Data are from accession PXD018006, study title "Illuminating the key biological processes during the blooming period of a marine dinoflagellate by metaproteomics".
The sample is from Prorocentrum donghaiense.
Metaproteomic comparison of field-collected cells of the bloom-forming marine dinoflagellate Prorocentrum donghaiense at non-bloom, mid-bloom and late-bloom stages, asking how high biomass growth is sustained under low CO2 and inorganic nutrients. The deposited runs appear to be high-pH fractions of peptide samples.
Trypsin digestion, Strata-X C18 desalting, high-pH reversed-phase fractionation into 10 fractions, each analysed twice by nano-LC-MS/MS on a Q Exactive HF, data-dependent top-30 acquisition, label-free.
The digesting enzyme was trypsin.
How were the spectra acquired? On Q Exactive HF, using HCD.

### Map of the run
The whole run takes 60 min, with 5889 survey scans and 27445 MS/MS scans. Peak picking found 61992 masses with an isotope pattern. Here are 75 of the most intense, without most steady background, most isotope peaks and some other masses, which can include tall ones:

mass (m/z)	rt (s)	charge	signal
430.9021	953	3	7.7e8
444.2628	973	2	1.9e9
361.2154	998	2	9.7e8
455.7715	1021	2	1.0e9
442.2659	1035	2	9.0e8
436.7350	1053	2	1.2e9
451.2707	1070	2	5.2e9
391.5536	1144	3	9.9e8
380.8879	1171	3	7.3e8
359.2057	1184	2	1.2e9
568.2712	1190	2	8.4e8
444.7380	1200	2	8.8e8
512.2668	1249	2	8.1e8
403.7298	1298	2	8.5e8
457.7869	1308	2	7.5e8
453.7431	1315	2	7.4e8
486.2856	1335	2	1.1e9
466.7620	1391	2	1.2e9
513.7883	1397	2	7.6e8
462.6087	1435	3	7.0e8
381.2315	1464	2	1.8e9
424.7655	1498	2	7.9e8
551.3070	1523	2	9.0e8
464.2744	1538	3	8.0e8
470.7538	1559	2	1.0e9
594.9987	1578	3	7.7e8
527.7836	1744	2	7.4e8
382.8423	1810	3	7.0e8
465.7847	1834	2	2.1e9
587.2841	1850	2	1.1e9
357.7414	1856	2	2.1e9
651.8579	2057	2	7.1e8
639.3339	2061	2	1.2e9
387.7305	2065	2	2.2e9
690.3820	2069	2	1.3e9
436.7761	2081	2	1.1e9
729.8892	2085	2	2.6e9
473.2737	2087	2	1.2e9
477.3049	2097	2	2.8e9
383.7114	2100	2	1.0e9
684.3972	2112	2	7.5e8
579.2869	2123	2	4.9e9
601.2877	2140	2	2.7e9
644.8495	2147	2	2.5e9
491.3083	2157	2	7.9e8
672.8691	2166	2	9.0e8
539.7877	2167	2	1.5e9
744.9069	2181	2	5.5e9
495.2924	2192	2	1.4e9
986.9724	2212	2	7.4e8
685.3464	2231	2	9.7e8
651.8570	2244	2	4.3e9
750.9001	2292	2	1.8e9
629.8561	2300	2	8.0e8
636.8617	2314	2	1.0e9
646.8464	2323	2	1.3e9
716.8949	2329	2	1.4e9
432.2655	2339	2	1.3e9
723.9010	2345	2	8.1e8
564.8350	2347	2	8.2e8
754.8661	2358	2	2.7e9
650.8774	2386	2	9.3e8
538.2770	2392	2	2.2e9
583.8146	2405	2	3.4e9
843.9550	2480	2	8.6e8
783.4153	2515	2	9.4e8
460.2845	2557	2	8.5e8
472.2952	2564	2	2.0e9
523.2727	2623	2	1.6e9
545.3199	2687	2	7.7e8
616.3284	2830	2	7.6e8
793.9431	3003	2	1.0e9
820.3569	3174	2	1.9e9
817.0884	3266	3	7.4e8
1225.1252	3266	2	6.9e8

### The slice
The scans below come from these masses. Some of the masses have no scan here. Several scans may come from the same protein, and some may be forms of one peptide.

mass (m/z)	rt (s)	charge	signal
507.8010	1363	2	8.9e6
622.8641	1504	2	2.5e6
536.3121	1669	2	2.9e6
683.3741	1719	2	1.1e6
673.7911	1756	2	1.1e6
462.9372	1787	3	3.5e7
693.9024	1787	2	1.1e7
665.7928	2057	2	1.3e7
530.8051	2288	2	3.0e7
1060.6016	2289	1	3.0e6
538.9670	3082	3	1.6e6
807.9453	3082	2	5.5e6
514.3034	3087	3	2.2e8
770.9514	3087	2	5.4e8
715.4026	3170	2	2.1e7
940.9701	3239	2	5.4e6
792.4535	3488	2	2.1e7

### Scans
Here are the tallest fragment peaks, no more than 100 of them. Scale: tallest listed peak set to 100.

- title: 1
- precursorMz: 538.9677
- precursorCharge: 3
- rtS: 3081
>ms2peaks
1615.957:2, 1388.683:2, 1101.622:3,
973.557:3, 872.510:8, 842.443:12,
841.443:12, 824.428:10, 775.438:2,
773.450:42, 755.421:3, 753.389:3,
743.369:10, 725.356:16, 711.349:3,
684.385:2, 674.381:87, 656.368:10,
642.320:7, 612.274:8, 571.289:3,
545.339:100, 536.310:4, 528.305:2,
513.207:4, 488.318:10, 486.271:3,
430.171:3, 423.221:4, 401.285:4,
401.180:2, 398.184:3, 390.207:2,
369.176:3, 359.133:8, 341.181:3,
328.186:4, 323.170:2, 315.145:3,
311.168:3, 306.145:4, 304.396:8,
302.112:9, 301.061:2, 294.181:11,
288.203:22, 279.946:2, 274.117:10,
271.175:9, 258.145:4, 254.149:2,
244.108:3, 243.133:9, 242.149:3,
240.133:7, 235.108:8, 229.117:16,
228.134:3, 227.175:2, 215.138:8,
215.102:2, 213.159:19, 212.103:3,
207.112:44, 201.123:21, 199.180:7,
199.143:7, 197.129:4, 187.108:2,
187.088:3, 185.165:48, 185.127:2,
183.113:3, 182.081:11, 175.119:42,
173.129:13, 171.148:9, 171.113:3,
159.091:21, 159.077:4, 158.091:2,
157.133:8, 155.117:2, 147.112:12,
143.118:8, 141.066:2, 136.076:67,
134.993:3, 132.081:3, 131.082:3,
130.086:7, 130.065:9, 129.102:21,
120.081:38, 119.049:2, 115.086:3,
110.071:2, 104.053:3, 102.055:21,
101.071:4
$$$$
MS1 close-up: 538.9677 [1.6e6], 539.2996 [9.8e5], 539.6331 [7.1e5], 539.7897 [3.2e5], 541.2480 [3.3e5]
Fragment assignments: 102.055 = immonium E, 158.091 = y1-17, 159.091 = immonium W, 171.148 = internal VV-28, 173.129 = internal TV-28, 175.119 = y1, 183.113 = internal TV-18, 185.165 = a2, 187.108 = internal VD-28, 199.143 = internal VV, 199.180 = internal LL-28, 201.123 = internal TV, 213.159 = b2, 215.102 = internal VD, 227.175 = internal LL, 229.117 = internal VE, 240.133 = internal GSL-18, 244.108 = internal WG, 258.145 = internal GSL, 271.175 = y2-17, 274.117 = internal DW-28, 288.203 = y2, 302.112 = internal DW, 315.145 = internal WGA, 328.186 = b3, 359.133 = internal DWG, 401.180 = internal VDW, 401.285 = y3, 430.171 = internal DWGA, 488.318 = y4, 545.339 = y5, 571.289 = b5, 642.320 = b6, 656.368 = y6-18, 674.381 = y6, 725.356 = b7-18, 743.369 = b7, 773.450 = y7, 824.428 = b8-18, 842.443 = b8, 872.510 = y8, 973.557 = y9, 1101.622 = y11
Suggested sequence: LVDWGATVVEGSLLR
Estimated confidence: high, 99%
From: NmrA-like domain-containing protein (PCOR1329_LOCUS66937, A0ABN9WJZ2, Prorocentrum cordatum)

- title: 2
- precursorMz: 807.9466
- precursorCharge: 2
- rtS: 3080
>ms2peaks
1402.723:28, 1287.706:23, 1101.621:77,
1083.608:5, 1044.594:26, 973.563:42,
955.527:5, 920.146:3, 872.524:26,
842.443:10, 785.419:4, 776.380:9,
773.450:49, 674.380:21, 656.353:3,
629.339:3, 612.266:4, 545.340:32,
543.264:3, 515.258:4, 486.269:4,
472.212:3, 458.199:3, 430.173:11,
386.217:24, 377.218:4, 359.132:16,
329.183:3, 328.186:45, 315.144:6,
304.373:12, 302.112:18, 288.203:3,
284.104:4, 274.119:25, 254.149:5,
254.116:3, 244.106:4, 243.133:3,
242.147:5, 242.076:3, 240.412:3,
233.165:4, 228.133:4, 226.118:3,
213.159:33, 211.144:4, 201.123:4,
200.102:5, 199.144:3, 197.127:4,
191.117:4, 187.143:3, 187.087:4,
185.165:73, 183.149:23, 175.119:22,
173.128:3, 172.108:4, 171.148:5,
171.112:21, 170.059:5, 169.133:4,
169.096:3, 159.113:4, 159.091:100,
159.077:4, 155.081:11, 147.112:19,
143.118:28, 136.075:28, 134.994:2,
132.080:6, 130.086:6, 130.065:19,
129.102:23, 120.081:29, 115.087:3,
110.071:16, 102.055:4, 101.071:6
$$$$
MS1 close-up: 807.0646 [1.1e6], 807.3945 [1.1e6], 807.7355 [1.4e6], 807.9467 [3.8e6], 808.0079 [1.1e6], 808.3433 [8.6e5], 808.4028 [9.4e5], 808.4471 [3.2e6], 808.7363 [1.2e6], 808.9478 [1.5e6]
The same neutral mass as scan 1, in a different charge state and at about the same time. Shared peaks include that scan's y1, y2, y5, y6, y7, y8, y9 and y11.
Fragment assignments: 102.055 = immonium E, 159.091 = immonium W, 171.148 = internal VV-28, 173.128 = internal TV-28, 175.119 = y1, 185.165 = a2, 199.144 = internal VV, 201.123 = internal TV, 213.159 = b2, 244.106 = internal WG, 274.119 = internal DW-28, 288.203 = y2, 302.112 = internal DW, 315.144 = internal WGA, 328.186 = b3, 329.183 = internal GATV, 359.132 = internal DWG, 430.173 = internal DWGA, 458.199 = internal VDWG, 545.340 = y5, 674.380 = y6, 773.450 = y7, 842.443 = b8, 872.524 = y8, 973.563 = y9, 1044.594 = y10, 1083.608 = y11-18, 1101.621 = y11, 1287.706 = y12, 1402.723 = y13
Suggested sequence: LVDWGATVVEGSLLR
Estimated confidence: high, 99%
From: NmrA-like domain-containing protein (PCOR1329_LOCUS66937, A0ABN9WJZ2, Prorocentrum cordatum)

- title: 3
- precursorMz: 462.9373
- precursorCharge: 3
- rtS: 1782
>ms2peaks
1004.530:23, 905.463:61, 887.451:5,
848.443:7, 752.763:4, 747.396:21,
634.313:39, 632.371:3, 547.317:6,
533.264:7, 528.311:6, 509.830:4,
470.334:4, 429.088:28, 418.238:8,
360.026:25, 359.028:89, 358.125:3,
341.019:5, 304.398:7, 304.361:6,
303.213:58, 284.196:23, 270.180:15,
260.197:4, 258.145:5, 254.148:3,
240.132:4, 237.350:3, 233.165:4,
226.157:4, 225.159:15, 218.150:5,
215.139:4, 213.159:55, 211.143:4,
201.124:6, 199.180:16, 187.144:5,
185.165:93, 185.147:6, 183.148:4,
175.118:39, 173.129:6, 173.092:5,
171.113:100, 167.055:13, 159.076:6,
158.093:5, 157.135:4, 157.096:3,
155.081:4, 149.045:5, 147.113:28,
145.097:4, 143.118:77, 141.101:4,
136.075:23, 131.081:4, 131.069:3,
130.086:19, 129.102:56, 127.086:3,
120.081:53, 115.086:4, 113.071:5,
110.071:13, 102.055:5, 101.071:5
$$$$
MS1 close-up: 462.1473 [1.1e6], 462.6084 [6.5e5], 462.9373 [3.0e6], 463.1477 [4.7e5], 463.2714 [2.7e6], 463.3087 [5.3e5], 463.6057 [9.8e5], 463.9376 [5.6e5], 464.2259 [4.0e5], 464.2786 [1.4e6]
Fragment assignments: 143.118 = a2, 158.093 = y1-17, 171.113 = b2, 175.118 = y1, 240.132 = internal VGT-18, 258.145 = internal VGT, 270.180 = b3, 284.196 = internal AVL, 303.213 = y2, 418.238 = y3, 533.264 = y4, 634.313 = y5, 747.396 = y6, 848.443 = y7, 887.451 = y8-18, 905.463 = y8, 1004.530 = y9
Suggested sequence: VAVLVGTITDDKR
Estimated confidence: high, 99%
From: Large ribosomal subunit protein uL15/eL18 domain-containing protein (PCOR1329_LOCUS56348, A0ABN9VDK4, Prorocentrum cordatum)

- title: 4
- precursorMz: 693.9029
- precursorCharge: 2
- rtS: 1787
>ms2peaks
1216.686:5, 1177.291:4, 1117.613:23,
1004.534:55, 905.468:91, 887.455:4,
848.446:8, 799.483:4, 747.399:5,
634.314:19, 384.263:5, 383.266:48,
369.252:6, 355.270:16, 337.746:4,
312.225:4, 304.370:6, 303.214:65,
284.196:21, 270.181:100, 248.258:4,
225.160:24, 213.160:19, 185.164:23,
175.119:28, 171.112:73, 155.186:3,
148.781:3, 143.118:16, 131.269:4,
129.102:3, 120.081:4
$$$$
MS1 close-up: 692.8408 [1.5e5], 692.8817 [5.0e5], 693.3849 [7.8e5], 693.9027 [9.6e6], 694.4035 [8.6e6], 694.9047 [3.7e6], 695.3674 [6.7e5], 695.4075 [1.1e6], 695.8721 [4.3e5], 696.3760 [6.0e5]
The same neutral mass as scan 3, at another charge and at about the same time. Shared peaks include scan 3's b3, y1, y2, y5, y6, y7, y8 and y9.
Fragment assignments: 143.118 = a2, 171.112 = b2, 175.119 = y1, 185.164 = internal VL-28, 213.160 = internal VL, 270.181 = b3, 284.196 = internal AVL, 303.214 = y2, 355.270 = a4, 369.252 = internal VLVG, 383.266 = b4, 634.314 = y5, 747.399 = y6, 848.446 = y7, 887.455 = y8-18, 905.468 = y8, 1004.534 = y9, 1117.613 = y10, 1216.686 = y11
Suggested sequence: VAVLVGTITDDKR
Estimated confidence: high, 99%
From: Large ribosomal subunit protein uL15/eL18 domain-containing protein (PCOR1329_LOCUS56348, A0ABN9VDK4, Prorocentrum cordatum)

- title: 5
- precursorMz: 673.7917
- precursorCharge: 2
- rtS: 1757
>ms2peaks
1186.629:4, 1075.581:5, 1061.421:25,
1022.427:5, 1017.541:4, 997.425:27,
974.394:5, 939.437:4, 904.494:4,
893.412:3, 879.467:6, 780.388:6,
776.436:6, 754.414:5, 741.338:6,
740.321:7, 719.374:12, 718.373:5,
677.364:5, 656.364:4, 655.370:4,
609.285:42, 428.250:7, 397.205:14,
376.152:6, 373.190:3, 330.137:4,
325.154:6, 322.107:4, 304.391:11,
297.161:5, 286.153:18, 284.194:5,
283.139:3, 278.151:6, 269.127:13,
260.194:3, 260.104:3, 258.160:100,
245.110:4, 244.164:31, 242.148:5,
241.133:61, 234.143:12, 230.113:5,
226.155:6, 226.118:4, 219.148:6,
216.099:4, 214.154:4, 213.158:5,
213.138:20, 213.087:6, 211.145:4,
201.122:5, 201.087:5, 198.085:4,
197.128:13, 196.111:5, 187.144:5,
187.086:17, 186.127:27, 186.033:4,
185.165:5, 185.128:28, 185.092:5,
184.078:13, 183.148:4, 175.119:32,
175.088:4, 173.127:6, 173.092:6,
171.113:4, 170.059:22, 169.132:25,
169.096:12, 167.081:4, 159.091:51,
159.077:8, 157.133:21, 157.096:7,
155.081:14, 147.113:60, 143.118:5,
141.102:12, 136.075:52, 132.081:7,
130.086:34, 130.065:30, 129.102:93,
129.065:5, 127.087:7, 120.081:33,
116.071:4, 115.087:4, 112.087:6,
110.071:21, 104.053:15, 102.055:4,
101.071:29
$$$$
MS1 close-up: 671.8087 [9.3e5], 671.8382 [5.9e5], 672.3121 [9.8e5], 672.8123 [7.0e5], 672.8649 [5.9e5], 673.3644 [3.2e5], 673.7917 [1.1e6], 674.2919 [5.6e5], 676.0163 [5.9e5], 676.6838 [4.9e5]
Fragment assignments: 104.053 = immonium M, 129.102 = y1-18, 130.086 = y1-17, 136.075 = immonium Y, 147.113 = y1, 159.091 = immonium W, 234.143 = y2, 258.160 = a2, 286.153 = b2, 322.107 = internal SSM(ox), 373.190 = b3, 397.205 = y3, 609.285 = y5, 740.321 = y6, 974.394 = y8, 997.425 = y9-64, 1061.421 = y9
Suggested sequence: WVSSM(ox)MPDYSK
Estimated confidence: fairly high, 95%
From: DnaJ homolog subfamily C member 16 (PCOR1329_LOCUS81805, A0ABN9Y230, Prorocentrum cordatum)

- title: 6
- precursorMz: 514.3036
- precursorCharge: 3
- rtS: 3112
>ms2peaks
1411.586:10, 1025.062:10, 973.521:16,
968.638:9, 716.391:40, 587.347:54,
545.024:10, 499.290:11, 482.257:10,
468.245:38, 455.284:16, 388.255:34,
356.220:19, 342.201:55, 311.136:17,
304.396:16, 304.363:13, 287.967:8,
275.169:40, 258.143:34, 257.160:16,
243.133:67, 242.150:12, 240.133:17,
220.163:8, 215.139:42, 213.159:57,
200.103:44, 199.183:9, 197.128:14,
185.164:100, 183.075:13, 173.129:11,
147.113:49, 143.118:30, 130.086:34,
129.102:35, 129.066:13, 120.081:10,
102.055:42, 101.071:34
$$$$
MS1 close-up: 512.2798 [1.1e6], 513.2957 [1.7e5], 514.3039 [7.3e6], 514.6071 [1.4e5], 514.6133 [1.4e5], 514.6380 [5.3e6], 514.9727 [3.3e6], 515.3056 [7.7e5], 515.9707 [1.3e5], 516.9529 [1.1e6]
Fragment assignments: 101.071 = immonium Q, 102.055 = immonium E, 129.102 = y1-18, 130.086 = y1-17, 147.113 = y1, 185.164 = a2, 200.103 = internal AQ, 213.159 = b2, 215.139 = internal IE-28, 242.150 = internal QI, 243.133 = internal IE, 257.160 = y2-18, 258.143 = y2-17, 275.169 = y2, 342.201 = b3, 356.220 = internal IEL, 388.255 = y3, 455.284 = b4, 499.290 = y4-17, 587.347 = y5, 716.391 = y6, 973.521 = y9
Suggested sequence: VIELLSGLEAQIQK
Estimated confidence: high, 99%
From: a variant or close relative of Uncharacterized protein (PCOR1329_LOCUS14606, A0ABN9QUG4, Prorocentrum cordatum)

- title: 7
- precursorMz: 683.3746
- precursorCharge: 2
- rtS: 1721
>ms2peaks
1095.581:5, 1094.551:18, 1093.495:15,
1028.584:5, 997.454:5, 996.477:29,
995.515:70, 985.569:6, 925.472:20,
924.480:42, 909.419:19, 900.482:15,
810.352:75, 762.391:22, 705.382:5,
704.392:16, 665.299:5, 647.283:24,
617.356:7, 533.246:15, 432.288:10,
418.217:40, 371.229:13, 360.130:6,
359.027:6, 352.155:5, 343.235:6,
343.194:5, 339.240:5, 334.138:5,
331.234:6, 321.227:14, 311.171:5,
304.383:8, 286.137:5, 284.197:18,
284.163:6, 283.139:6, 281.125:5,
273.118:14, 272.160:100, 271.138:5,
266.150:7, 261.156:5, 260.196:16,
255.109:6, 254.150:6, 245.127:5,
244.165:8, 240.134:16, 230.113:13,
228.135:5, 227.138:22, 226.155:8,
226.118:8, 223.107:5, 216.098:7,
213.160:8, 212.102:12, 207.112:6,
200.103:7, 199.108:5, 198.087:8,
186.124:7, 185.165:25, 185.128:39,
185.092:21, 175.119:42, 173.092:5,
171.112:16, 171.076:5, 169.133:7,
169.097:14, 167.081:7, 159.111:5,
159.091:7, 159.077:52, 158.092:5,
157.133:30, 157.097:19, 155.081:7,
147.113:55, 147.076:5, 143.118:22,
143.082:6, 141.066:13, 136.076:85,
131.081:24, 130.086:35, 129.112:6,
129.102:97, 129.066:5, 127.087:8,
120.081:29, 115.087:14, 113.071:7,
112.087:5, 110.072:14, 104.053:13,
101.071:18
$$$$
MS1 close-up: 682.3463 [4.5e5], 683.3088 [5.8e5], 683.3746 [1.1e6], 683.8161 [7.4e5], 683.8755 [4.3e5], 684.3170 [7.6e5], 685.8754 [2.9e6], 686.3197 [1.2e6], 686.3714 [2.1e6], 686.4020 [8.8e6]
Fragment assignments: 101.071 = immonium Q, 129.102 = y1-18, 130.086 = y1-17, 131.081 = a2, 136.076 = immonium Y, 141.066 = b2-18, 147.113 = y1, 159.077 = b2, 228.135 = internal VAG, 244.165 = a3, 254.150 = b3-18, 255.109 = internal SGQ-18, 260.196 = y2, 272.160 = b3, 273.118 = internal SGQ, 284.197 = internal ALV, 331.234 = y3, 343.235 = a4, 371.229 = b4, 617.356 = y6, 704.392 = y7, 924.480 = y9, 995.515 = y10
Suggested sequence: SALVAGYSGQTAIK
Estimated confidence: high, 99%
From: Uncharacterized protein (PCOR1329_LOCUS76277, A0ABN9XFI1, Prorocentrum cordatum)

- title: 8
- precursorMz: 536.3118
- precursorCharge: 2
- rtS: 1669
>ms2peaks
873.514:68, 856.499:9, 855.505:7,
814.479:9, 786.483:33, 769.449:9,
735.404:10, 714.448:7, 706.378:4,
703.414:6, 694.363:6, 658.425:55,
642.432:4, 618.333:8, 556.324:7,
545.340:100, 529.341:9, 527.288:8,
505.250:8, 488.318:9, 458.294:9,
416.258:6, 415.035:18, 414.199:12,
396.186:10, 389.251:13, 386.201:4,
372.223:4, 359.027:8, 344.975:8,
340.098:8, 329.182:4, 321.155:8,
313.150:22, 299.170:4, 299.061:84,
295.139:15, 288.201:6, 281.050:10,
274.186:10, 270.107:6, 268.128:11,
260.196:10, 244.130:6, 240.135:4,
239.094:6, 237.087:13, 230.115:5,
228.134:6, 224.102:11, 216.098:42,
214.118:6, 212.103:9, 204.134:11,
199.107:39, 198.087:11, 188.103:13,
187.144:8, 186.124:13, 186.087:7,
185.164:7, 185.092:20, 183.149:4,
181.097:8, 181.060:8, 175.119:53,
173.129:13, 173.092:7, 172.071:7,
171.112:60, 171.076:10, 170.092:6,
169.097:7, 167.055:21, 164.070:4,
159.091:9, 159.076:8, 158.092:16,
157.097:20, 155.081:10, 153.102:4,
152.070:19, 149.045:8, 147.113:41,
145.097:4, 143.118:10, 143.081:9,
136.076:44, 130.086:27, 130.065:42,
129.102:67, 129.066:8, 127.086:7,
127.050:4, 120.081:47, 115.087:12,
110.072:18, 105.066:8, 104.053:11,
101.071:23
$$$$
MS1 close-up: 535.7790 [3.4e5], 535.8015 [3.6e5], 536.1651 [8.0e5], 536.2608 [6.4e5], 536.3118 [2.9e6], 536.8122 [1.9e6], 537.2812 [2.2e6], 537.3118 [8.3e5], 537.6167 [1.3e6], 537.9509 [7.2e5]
Fragment assignments: 101.071 = immonium Q, 158.092 = y1-17, 171.112 = a2, 175.119 = y1, 181.097 = b2-18, 199.107 = b2, 268.128 = b3-18, 288.201 = y2, 295.139 = internal PSQ-18, 299.170 = internal QIG, 313.150 = internal PSQ, 329.182 = internal SQI, 372.223 = y3-17, 386.201 = a4, 389.251 = y3, 396.186 = b4-18, 414.199 = b4, 488.318 = y4, 545.340 = y5, 658.425 = y6, 769.449 = y7-17, 786.483 = y7, 855.505 = y8-18, 873.514 = y8
Suggested sequence: TPSQIGVTLR
Estimated confidence: high, 99%
From: Small ribosomal subunit protein uS15 N-terminal domain-containing protein (PCOR1329_LOCUS13444, A0ABN9QN87, Prorocentrum cordatum)

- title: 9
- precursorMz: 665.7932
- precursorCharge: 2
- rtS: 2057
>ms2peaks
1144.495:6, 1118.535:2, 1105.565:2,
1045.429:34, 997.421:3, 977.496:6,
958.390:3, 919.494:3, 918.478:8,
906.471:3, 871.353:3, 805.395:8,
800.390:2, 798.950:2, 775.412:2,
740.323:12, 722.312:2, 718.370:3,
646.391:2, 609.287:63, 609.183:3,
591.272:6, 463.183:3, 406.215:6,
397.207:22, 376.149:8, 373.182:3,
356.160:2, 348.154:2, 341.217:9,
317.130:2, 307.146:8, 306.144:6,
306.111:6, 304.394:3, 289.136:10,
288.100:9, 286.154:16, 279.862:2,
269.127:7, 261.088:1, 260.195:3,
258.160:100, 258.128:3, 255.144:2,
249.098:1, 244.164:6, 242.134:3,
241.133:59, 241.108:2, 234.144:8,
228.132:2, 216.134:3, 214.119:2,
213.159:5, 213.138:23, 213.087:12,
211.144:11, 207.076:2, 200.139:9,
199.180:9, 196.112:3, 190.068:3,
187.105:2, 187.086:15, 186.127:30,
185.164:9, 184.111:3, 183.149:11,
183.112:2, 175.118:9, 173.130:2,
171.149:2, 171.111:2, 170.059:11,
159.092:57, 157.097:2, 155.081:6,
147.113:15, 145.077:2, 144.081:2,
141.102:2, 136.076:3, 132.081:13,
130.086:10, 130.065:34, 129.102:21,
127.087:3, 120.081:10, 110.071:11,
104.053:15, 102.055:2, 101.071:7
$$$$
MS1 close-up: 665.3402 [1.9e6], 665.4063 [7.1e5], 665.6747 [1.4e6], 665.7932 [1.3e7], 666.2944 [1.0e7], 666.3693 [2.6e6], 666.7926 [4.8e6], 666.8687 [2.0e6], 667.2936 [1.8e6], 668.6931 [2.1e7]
Compared with scan 5, this peptide measures about 16.00 Da lighter. Shared peaks include scan 5's b2, b3, y1, y2, y3, y5 and y6. Moved by the same mass: scan 5's y8 to 958.390, y9 to 1045.429.
Fragment assignments: 104.053 = immonium M, 129.102 = y1-18, 130.086 = y1-17, 136.076 = immonium Y, 147.113 = y1, 159.092 = immonium W, 187.105 = internal VS, 213.087 = internal PD, 216.134 = y2-18, 234.144 = y2, 258.160 = a2, 286.154 = b2, 288.100 = internal SSM-18, 306.111 = internal SSM, 373.182 = b3, 376.149 = internal PDY, 397.207 = y3, 463.183 = internal PDYS, 591.272 = y5-18, 609.287 = y5, 740.323 = y6, 871.353 = y7, 958.390 = y8, 1045.429 = y9, 1144.495 = y10
Suggested sequence: WVSSMMPDYSK
Estimated confidence: high, 99%
From: DnaJ homolog subfamily C member 16 (PCOR1329_LOCUS81805, A0ABN9Y230, Prorocentrum cordatum)

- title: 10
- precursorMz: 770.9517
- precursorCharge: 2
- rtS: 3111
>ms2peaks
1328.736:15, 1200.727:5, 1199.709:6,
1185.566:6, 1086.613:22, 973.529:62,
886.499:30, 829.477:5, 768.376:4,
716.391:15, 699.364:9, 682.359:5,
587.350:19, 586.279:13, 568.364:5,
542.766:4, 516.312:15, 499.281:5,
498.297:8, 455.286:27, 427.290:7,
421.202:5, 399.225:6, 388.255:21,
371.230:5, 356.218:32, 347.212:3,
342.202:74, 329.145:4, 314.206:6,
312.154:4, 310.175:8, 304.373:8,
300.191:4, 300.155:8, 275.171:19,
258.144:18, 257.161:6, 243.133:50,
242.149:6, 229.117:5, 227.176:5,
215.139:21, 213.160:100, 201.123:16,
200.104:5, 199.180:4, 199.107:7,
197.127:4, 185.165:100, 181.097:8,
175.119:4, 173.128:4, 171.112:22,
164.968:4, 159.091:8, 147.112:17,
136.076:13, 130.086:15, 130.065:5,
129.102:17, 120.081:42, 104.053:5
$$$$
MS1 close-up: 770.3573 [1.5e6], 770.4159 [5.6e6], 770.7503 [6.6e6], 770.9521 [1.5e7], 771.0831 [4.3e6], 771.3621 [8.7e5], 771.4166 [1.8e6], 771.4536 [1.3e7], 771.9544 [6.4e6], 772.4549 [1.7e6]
Same neutral mass as scan 6, at another charge and at about the same time. The peaks in common include that scan's b3, b4, y1, y2, y3, y5, y6 and y9.
Fragment assignments: 129.102 = y1-18, 130.086 = y1-17, 147.112 = y1, 171.112 = internal GL, 173.128 = internal LS-28, 185.165 = a2, 199.180 = internal LL-28, 200.104 = internal AQ, 201.123 = internal LS, 213.160 = b2, 215.139 = internal IE-28, 227.176 = internal LL, 242.149 = internal QI, 243.133 = internal IE, 257.161 = y2-18, 258.144 = y2-17, 275.171 = y2, 300.155 = internal GLE, 314.206 = a3, 329.145 = internal EAQ, 342.202 = b3, 356.218 = internal IEL, 371.230 = y3-17, 388.255 = y3, 427.290 = a4, 455.286 = b4, 516.312 = y4, 568.364 = b5, 587.350 = y5, 699.364 = y6-17, 716.391 = y6, 829.477 = y7, 886.499 = y8, 973.529 = y9, 1086.613 = y10, 1328.736 = y12
Suggested sequence: VIELLSGLEAQIQK
Estimated confidence: high, 99%
From: a variant or close relative of Uncharacterized protein (PCOR1329_LOCUS14606, A0ABN9QUG4, Prorocentrum cordatum)

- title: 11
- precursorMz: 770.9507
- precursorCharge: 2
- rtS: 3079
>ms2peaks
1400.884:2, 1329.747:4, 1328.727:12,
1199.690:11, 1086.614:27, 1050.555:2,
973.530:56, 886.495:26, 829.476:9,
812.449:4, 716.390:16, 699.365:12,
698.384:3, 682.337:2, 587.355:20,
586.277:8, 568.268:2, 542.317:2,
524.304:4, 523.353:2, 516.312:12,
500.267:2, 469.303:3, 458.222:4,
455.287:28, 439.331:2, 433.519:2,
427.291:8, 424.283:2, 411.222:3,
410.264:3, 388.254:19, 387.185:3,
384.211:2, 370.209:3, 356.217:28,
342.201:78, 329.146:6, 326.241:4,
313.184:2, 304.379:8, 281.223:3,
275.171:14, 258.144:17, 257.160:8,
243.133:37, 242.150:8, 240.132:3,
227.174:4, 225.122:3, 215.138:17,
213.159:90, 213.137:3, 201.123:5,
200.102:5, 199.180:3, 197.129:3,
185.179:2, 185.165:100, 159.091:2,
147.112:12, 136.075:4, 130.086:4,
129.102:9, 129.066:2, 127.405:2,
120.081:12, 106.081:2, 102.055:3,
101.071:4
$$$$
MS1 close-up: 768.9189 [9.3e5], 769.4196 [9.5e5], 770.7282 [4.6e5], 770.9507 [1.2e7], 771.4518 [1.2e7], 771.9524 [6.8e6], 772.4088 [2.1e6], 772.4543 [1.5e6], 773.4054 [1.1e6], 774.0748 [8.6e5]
The same precursor as scan 10. The peaks in common include scan 10's y4, y5, y6, y7, y8, y9, y10 and y12.
Fragment assignments: 101.071 = immonium Q, 102.055 = immonium E, 129.102 = y1-18, 130.086 = y1-17, 147.112 = y1, 185.165 = a2, 199.180 = internal LL-28, 200.102 = internal AQ, 201.123 = internal LS, 213.159 = b2, 215.138 = internal IE-28, 225.122 = internal IE-18, 227.174 = internal LL, 242.150 = internal QI, 243.133 = internal IE, 257.160 = y2-18, 258.144 = y2-17, 275.171 = y2, 313.184 = internal AQI, 329.146 = internal EAQ, 342.201 = b3, 356.217 = internal IEL, 370.209 = internal QIQ, 387.185 = internal SGLE, 388.254 = y3, 427.291 = a4, 455.287 = b4, 469.303 = internal IELL, 516.312 = y4, 587.355 = y5, 698.384 = y6-18, 699.365 = y6-17, 716.390 = y6, 812.449 = y7-17, 829.476 = y7, 886.495 = y8, 973.530 = y9, 1086.614 = y10, 1199.690 = y11, 1328.727 = y12
Suggested sequence: VIELLSGLEAQIQK
Estimated confidence: high, 99%
From: a variant or close relative of Uncharacterized protein (PCOR1329_LOCUS14606, A0ABN9QUG4, Prorocentrum cordatum)

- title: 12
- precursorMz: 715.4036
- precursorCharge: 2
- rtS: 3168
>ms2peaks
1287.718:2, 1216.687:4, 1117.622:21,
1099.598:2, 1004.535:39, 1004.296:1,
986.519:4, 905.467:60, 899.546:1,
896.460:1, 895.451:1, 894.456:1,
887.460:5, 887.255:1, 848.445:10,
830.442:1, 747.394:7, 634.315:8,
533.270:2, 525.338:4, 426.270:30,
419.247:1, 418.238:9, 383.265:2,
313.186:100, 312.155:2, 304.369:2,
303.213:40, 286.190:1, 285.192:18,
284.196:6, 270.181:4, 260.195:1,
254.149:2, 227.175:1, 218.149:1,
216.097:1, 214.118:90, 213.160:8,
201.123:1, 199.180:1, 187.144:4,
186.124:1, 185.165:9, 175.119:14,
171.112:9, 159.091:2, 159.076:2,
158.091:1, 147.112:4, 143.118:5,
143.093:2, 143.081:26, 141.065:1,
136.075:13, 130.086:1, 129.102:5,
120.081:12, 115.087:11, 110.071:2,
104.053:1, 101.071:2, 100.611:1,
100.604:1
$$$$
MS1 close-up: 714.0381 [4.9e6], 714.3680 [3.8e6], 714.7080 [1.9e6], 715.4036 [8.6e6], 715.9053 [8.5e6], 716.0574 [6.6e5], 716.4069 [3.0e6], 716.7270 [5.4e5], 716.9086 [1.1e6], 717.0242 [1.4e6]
Compared with scan 4, the neutral mass is about 43.00 Da heavier. The peaks in common include that scan's y2, y5, y6, y7, y8, y9, y10 and y11. Moved by the same mass: scan 4's b2 to 214.118, b3 to 313.186, b4 to 426.270.
Fragment assignments: 115.087 = a1, 141.065 = internal GT-18, 143.081 = b1, 143.118 = internal AV-28, 158.091 = y1-17, 159.076 = internal GT, 171.112 = internal AV, 175.119 = y1, 185.165 = internal VL-28, 186.124 = a2, 213.160 = internal VL, 214.118 = b2, 270.181 = internal LVG, 284.196 = internal AVL, 285.192 = a3, 286.190 = y2-17, 303.213 = y2, 313.186 = b3, 383.265 = internal AVLV, 418.238 = y3, 426.270 = b4, 525.338 = b5, 533.270 = y4, 634.315 = y5, 747.394 = y6, 830.442 = y7-18, 848.445 = y7, 887.460 = y8-18, 905.467 = y8, 986.519 = y9-18, 1004.535 = y9, 1099.598 = y10-18, 1117.622 = y10, 1216.687 = y11, 1287.718 = y12
Suggested sequence: (carb)-VAVLVGTITDDKR
Estimated confidence: fairly high, 90%
From: Large ribosomal subunit protein uL15/eL18 domain-containing protein (PCOR1329_LOCUS56348, A0ABN9VDK4, Prorocentrum cordatum)

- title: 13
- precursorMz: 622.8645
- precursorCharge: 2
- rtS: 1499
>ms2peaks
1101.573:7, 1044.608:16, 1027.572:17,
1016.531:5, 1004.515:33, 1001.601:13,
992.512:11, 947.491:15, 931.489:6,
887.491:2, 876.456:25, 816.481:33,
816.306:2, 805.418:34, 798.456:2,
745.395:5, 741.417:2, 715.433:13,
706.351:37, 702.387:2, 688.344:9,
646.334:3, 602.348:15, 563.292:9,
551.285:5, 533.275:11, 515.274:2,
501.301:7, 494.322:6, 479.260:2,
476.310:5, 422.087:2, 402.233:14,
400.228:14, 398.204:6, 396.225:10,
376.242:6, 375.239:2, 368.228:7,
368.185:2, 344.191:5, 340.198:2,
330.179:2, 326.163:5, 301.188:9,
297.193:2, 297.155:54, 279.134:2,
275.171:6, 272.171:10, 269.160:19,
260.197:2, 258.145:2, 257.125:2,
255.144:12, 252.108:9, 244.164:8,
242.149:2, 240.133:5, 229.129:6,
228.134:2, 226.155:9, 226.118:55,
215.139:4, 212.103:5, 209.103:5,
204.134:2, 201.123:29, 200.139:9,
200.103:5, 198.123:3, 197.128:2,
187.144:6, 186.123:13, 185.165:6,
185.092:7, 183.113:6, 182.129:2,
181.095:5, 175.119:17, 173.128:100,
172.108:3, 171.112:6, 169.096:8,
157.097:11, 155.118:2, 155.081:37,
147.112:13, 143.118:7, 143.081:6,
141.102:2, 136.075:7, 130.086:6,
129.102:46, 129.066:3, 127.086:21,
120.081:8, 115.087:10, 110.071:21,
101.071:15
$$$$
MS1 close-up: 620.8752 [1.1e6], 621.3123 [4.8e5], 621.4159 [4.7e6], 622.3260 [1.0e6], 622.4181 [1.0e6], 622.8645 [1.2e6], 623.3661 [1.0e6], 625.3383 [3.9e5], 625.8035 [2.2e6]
Fragment assignments: 129.102 = y1-18, 130.086 = y1-17, 147.112 = y1, 173.128 = a2, 183.113 = b2-18, 201.123 = b2, 226.155 = y2-18, 240.133 = b3-18, 244.164 = y2, 258.145 = b3, 301.188 = y3, 330.179 = internal GK(carb)T, 400.228 = y8-17^2+, 402.233 = y4, 501.301 = y5, 602.348 = y6, 715.433 = y7, 816.481 = y8, 1027.572 = y10-17, 1044.608 = y10
Suggested sequence: TVGK(carb)TITVTGPK
Estimated confidence: fairly high, 90%
From: NmrA-like domain-containing protein (PCOR1329_LOCUS66937, A0ABN9WJZ2, Prorocentrum cordatum)

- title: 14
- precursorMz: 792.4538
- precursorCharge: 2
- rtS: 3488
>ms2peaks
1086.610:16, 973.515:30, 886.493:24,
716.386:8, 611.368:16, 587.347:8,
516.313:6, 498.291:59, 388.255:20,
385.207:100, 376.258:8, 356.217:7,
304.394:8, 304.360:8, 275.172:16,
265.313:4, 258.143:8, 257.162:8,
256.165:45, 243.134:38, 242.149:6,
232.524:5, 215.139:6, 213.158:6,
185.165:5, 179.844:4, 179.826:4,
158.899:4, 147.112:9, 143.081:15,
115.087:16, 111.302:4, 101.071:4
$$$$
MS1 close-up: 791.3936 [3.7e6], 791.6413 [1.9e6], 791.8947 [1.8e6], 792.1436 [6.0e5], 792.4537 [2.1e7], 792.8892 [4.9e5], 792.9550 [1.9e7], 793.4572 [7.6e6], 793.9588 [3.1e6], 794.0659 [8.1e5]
Compared with scan 6, the neutral mass is about 43.00 Da heavier. Recurring here: that scan's y1, y2, y3, y5, y6 and y9. Shifted by that mass: scan 6's b2 to 256.165, b3 to 385.207, b4 to 498.291.
Fragment assignments: 101.071 = immonium Q, 115.087 = a1, 143.081 = b1, 147.112 = y1, 215.139 = internal IE-28, 242.149 = internal QI, 243.134 = internal IE, 256.165 = b2, 257.162 = y2-18, 258.143 = y2-17, 275.172 = y2, 356.217 = internal IEL, 385.207 = b3, 388.255 = y3, 498.291 = b4, 516.313 = y4, 587.347 = y5, 611.368 = b5, 716.386 = y6, 886.493 = y8, 973.515 = y9, 1086.610 = y10
Suggested sequence: (carb)-VIELLSGLEAQIQK
Estimated confidence: fairly high, 90%
From: a variant or close relative of Uncharacterized protein (PCOR1329_LOCUS14606, A0ABN9QUG4, Prorocentrum cordatum)

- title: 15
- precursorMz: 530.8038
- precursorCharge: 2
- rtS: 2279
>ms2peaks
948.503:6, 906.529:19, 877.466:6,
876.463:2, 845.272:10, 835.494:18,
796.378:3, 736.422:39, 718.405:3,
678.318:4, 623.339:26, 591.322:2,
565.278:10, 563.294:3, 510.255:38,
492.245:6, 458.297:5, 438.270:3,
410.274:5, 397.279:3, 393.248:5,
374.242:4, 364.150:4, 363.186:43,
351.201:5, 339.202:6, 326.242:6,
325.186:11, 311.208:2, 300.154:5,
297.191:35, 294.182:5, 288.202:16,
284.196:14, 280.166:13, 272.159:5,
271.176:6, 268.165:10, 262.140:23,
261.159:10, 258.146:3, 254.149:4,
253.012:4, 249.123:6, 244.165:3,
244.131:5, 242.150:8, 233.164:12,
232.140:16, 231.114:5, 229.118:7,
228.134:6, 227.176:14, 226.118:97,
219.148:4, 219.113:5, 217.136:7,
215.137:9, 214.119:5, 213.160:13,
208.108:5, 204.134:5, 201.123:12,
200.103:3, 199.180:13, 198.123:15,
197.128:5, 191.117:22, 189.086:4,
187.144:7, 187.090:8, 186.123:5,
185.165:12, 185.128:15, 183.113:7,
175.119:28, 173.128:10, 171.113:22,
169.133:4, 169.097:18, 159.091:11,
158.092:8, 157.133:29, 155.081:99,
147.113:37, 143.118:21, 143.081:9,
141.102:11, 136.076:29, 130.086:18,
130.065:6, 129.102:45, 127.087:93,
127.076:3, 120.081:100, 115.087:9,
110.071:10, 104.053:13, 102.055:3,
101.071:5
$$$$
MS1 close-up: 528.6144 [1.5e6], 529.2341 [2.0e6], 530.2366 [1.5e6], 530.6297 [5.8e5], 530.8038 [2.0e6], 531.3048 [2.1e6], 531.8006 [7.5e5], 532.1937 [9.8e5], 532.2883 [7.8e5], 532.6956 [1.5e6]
Fragment assignments: 120.081 = immonium F, 127.087 = a2, 129.102 = y1-18, 130.086 = y1-17, 141.102 = internal PA-28, 143.118 = internal AV-28, 147.113 = y1, 155.081 = b2, 169.097 = internal PA, 171.113 = internal AV, 185.165 = internal VL-28, 198.123 = a3, 199.180 = internal LL-28, 208.108 = b3-18, 213.160 = internal VL, 226.118 = b3, 227.176 = internal LL, 231.114 = internal FT-18, 233.164 = internal LF-28, 244.131 = y2-18, 249.123 = internal FT, 261.159 = internal LF, 262.140 = y2, 268.165 = internal PAV, 284.196 = internal AVL, 297.191 = a4, 325.186 = b4, 326.242 = internal VLL, 363.186 = y3, 364.150 = internal FTD, 374.242 = internal LLF, 397.279 = internal AVLL, 410.274 = a5, 438.270 = b5, 492.245 = y4-18, 510.255 = y4, 623.339 = y5, 718.405 = y6-18, 736.422 = y6, 835.494 = y7, 906.529 = y8
Suggested sequence: GPAVLLFTDK
Estimated confidence: high, 99%
From: DnaJ homolog subfamily C member 16 (PCOR1329_LOCUS81805, A0ABN9Y230, Prorocentrum cordatum)

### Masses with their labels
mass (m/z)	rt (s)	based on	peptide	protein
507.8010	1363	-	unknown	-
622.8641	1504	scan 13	TVGK(carb)TITVTGPK	NmrA-like domain-containing protein (A0ABN9WJZ2)
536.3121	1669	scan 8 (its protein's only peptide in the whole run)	TPSQIGVTLR	Small ribosomal subunit protein uS15 N-terminal domain-containing protein (A0ABN9QN87) (rests on one peptide)
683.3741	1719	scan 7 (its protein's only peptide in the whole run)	SALVAGYSGQTAIK	Uncharacterized protein (A0ABN9XFI1) (rests on one peptide)
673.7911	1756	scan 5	WVSSM(ox)MPDYSK	DnaJ homolog subfamily C member 16 (A0ABN9Y230)
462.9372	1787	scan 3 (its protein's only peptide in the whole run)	VAVLVGTITDDKR	Large ribosomal subunit protein uL15/eL18 domain-containing protein (A0ABN9VDK4) (rests on one peptide)
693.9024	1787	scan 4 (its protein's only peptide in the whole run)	VAVLVGTITDDKR	Large ribosomal subunit protein uL15/eL18 domain-containing protein (A0ABN9VDK4) (rests on one peptide)
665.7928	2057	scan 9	WVSSMMPDYSK	DnaJ homolog subfamily C member 16 (A0ABN9Y230)
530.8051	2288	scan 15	GPAVLLFTDK	DnaJ homolog subfamily C member 16 (A0ABN9Y230)
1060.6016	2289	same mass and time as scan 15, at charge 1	GPAVLLFTDK	DnaJ homolog subfamily C member 16 (A0ABN9Y230)
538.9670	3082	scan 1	LVDWGATVVEGSLLR	NmrA-like domain-containing protein (A0ABN9WJZ2)
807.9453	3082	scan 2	LVDWGATVVEGSLLR	NmrA-like domain-containing protein (A0ABN9WJZ2)
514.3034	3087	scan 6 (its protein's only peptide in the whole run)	VIELLSGLEAQIQK	a variant or close relative of Uncharacterized protein (A0ABN9QUG4) (rests on one peptide)
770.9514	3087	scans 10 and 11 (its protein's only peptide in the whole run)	VIELLSGLEAQIQK	a variant or close relative of Uncharacterized protein (A0ABN9QUG4) (rests on one peptide)
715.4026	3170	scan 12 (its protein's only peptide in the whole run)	(carb)-VAVLVGTITDDKR	Large ribosomal subunit protein uL15/eL18 domain-containing protein (A0ABN9VDK4) (rests on one peptide)
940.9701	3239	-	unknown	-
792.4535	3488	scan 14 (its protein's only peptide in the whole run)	(carb)-VIELLSGLEAQIQK	a variant or close relative of Uncharacterized protein (A0ABN9QUG4) (rests on one peptide)

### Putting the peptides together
- Scans 1, 2 and 13: 2 peptides of NmrA-like domain-containing protein (PCOR1329_LOCUS66937, A0ABN9WJZ2, Prorocentrum cordatum). These scans cover residues 184-198 and 338-349 of its 568 residues.
- Scans 5, 9 and 15: 2 peptides of DnaJ homolog subfamily C member 16 (PCOR1329_LOCUS81805, A0ABN9Y230, Prorocentrum cordatum). These scans cover residues 245-255 and 272-281 of its 721 residues.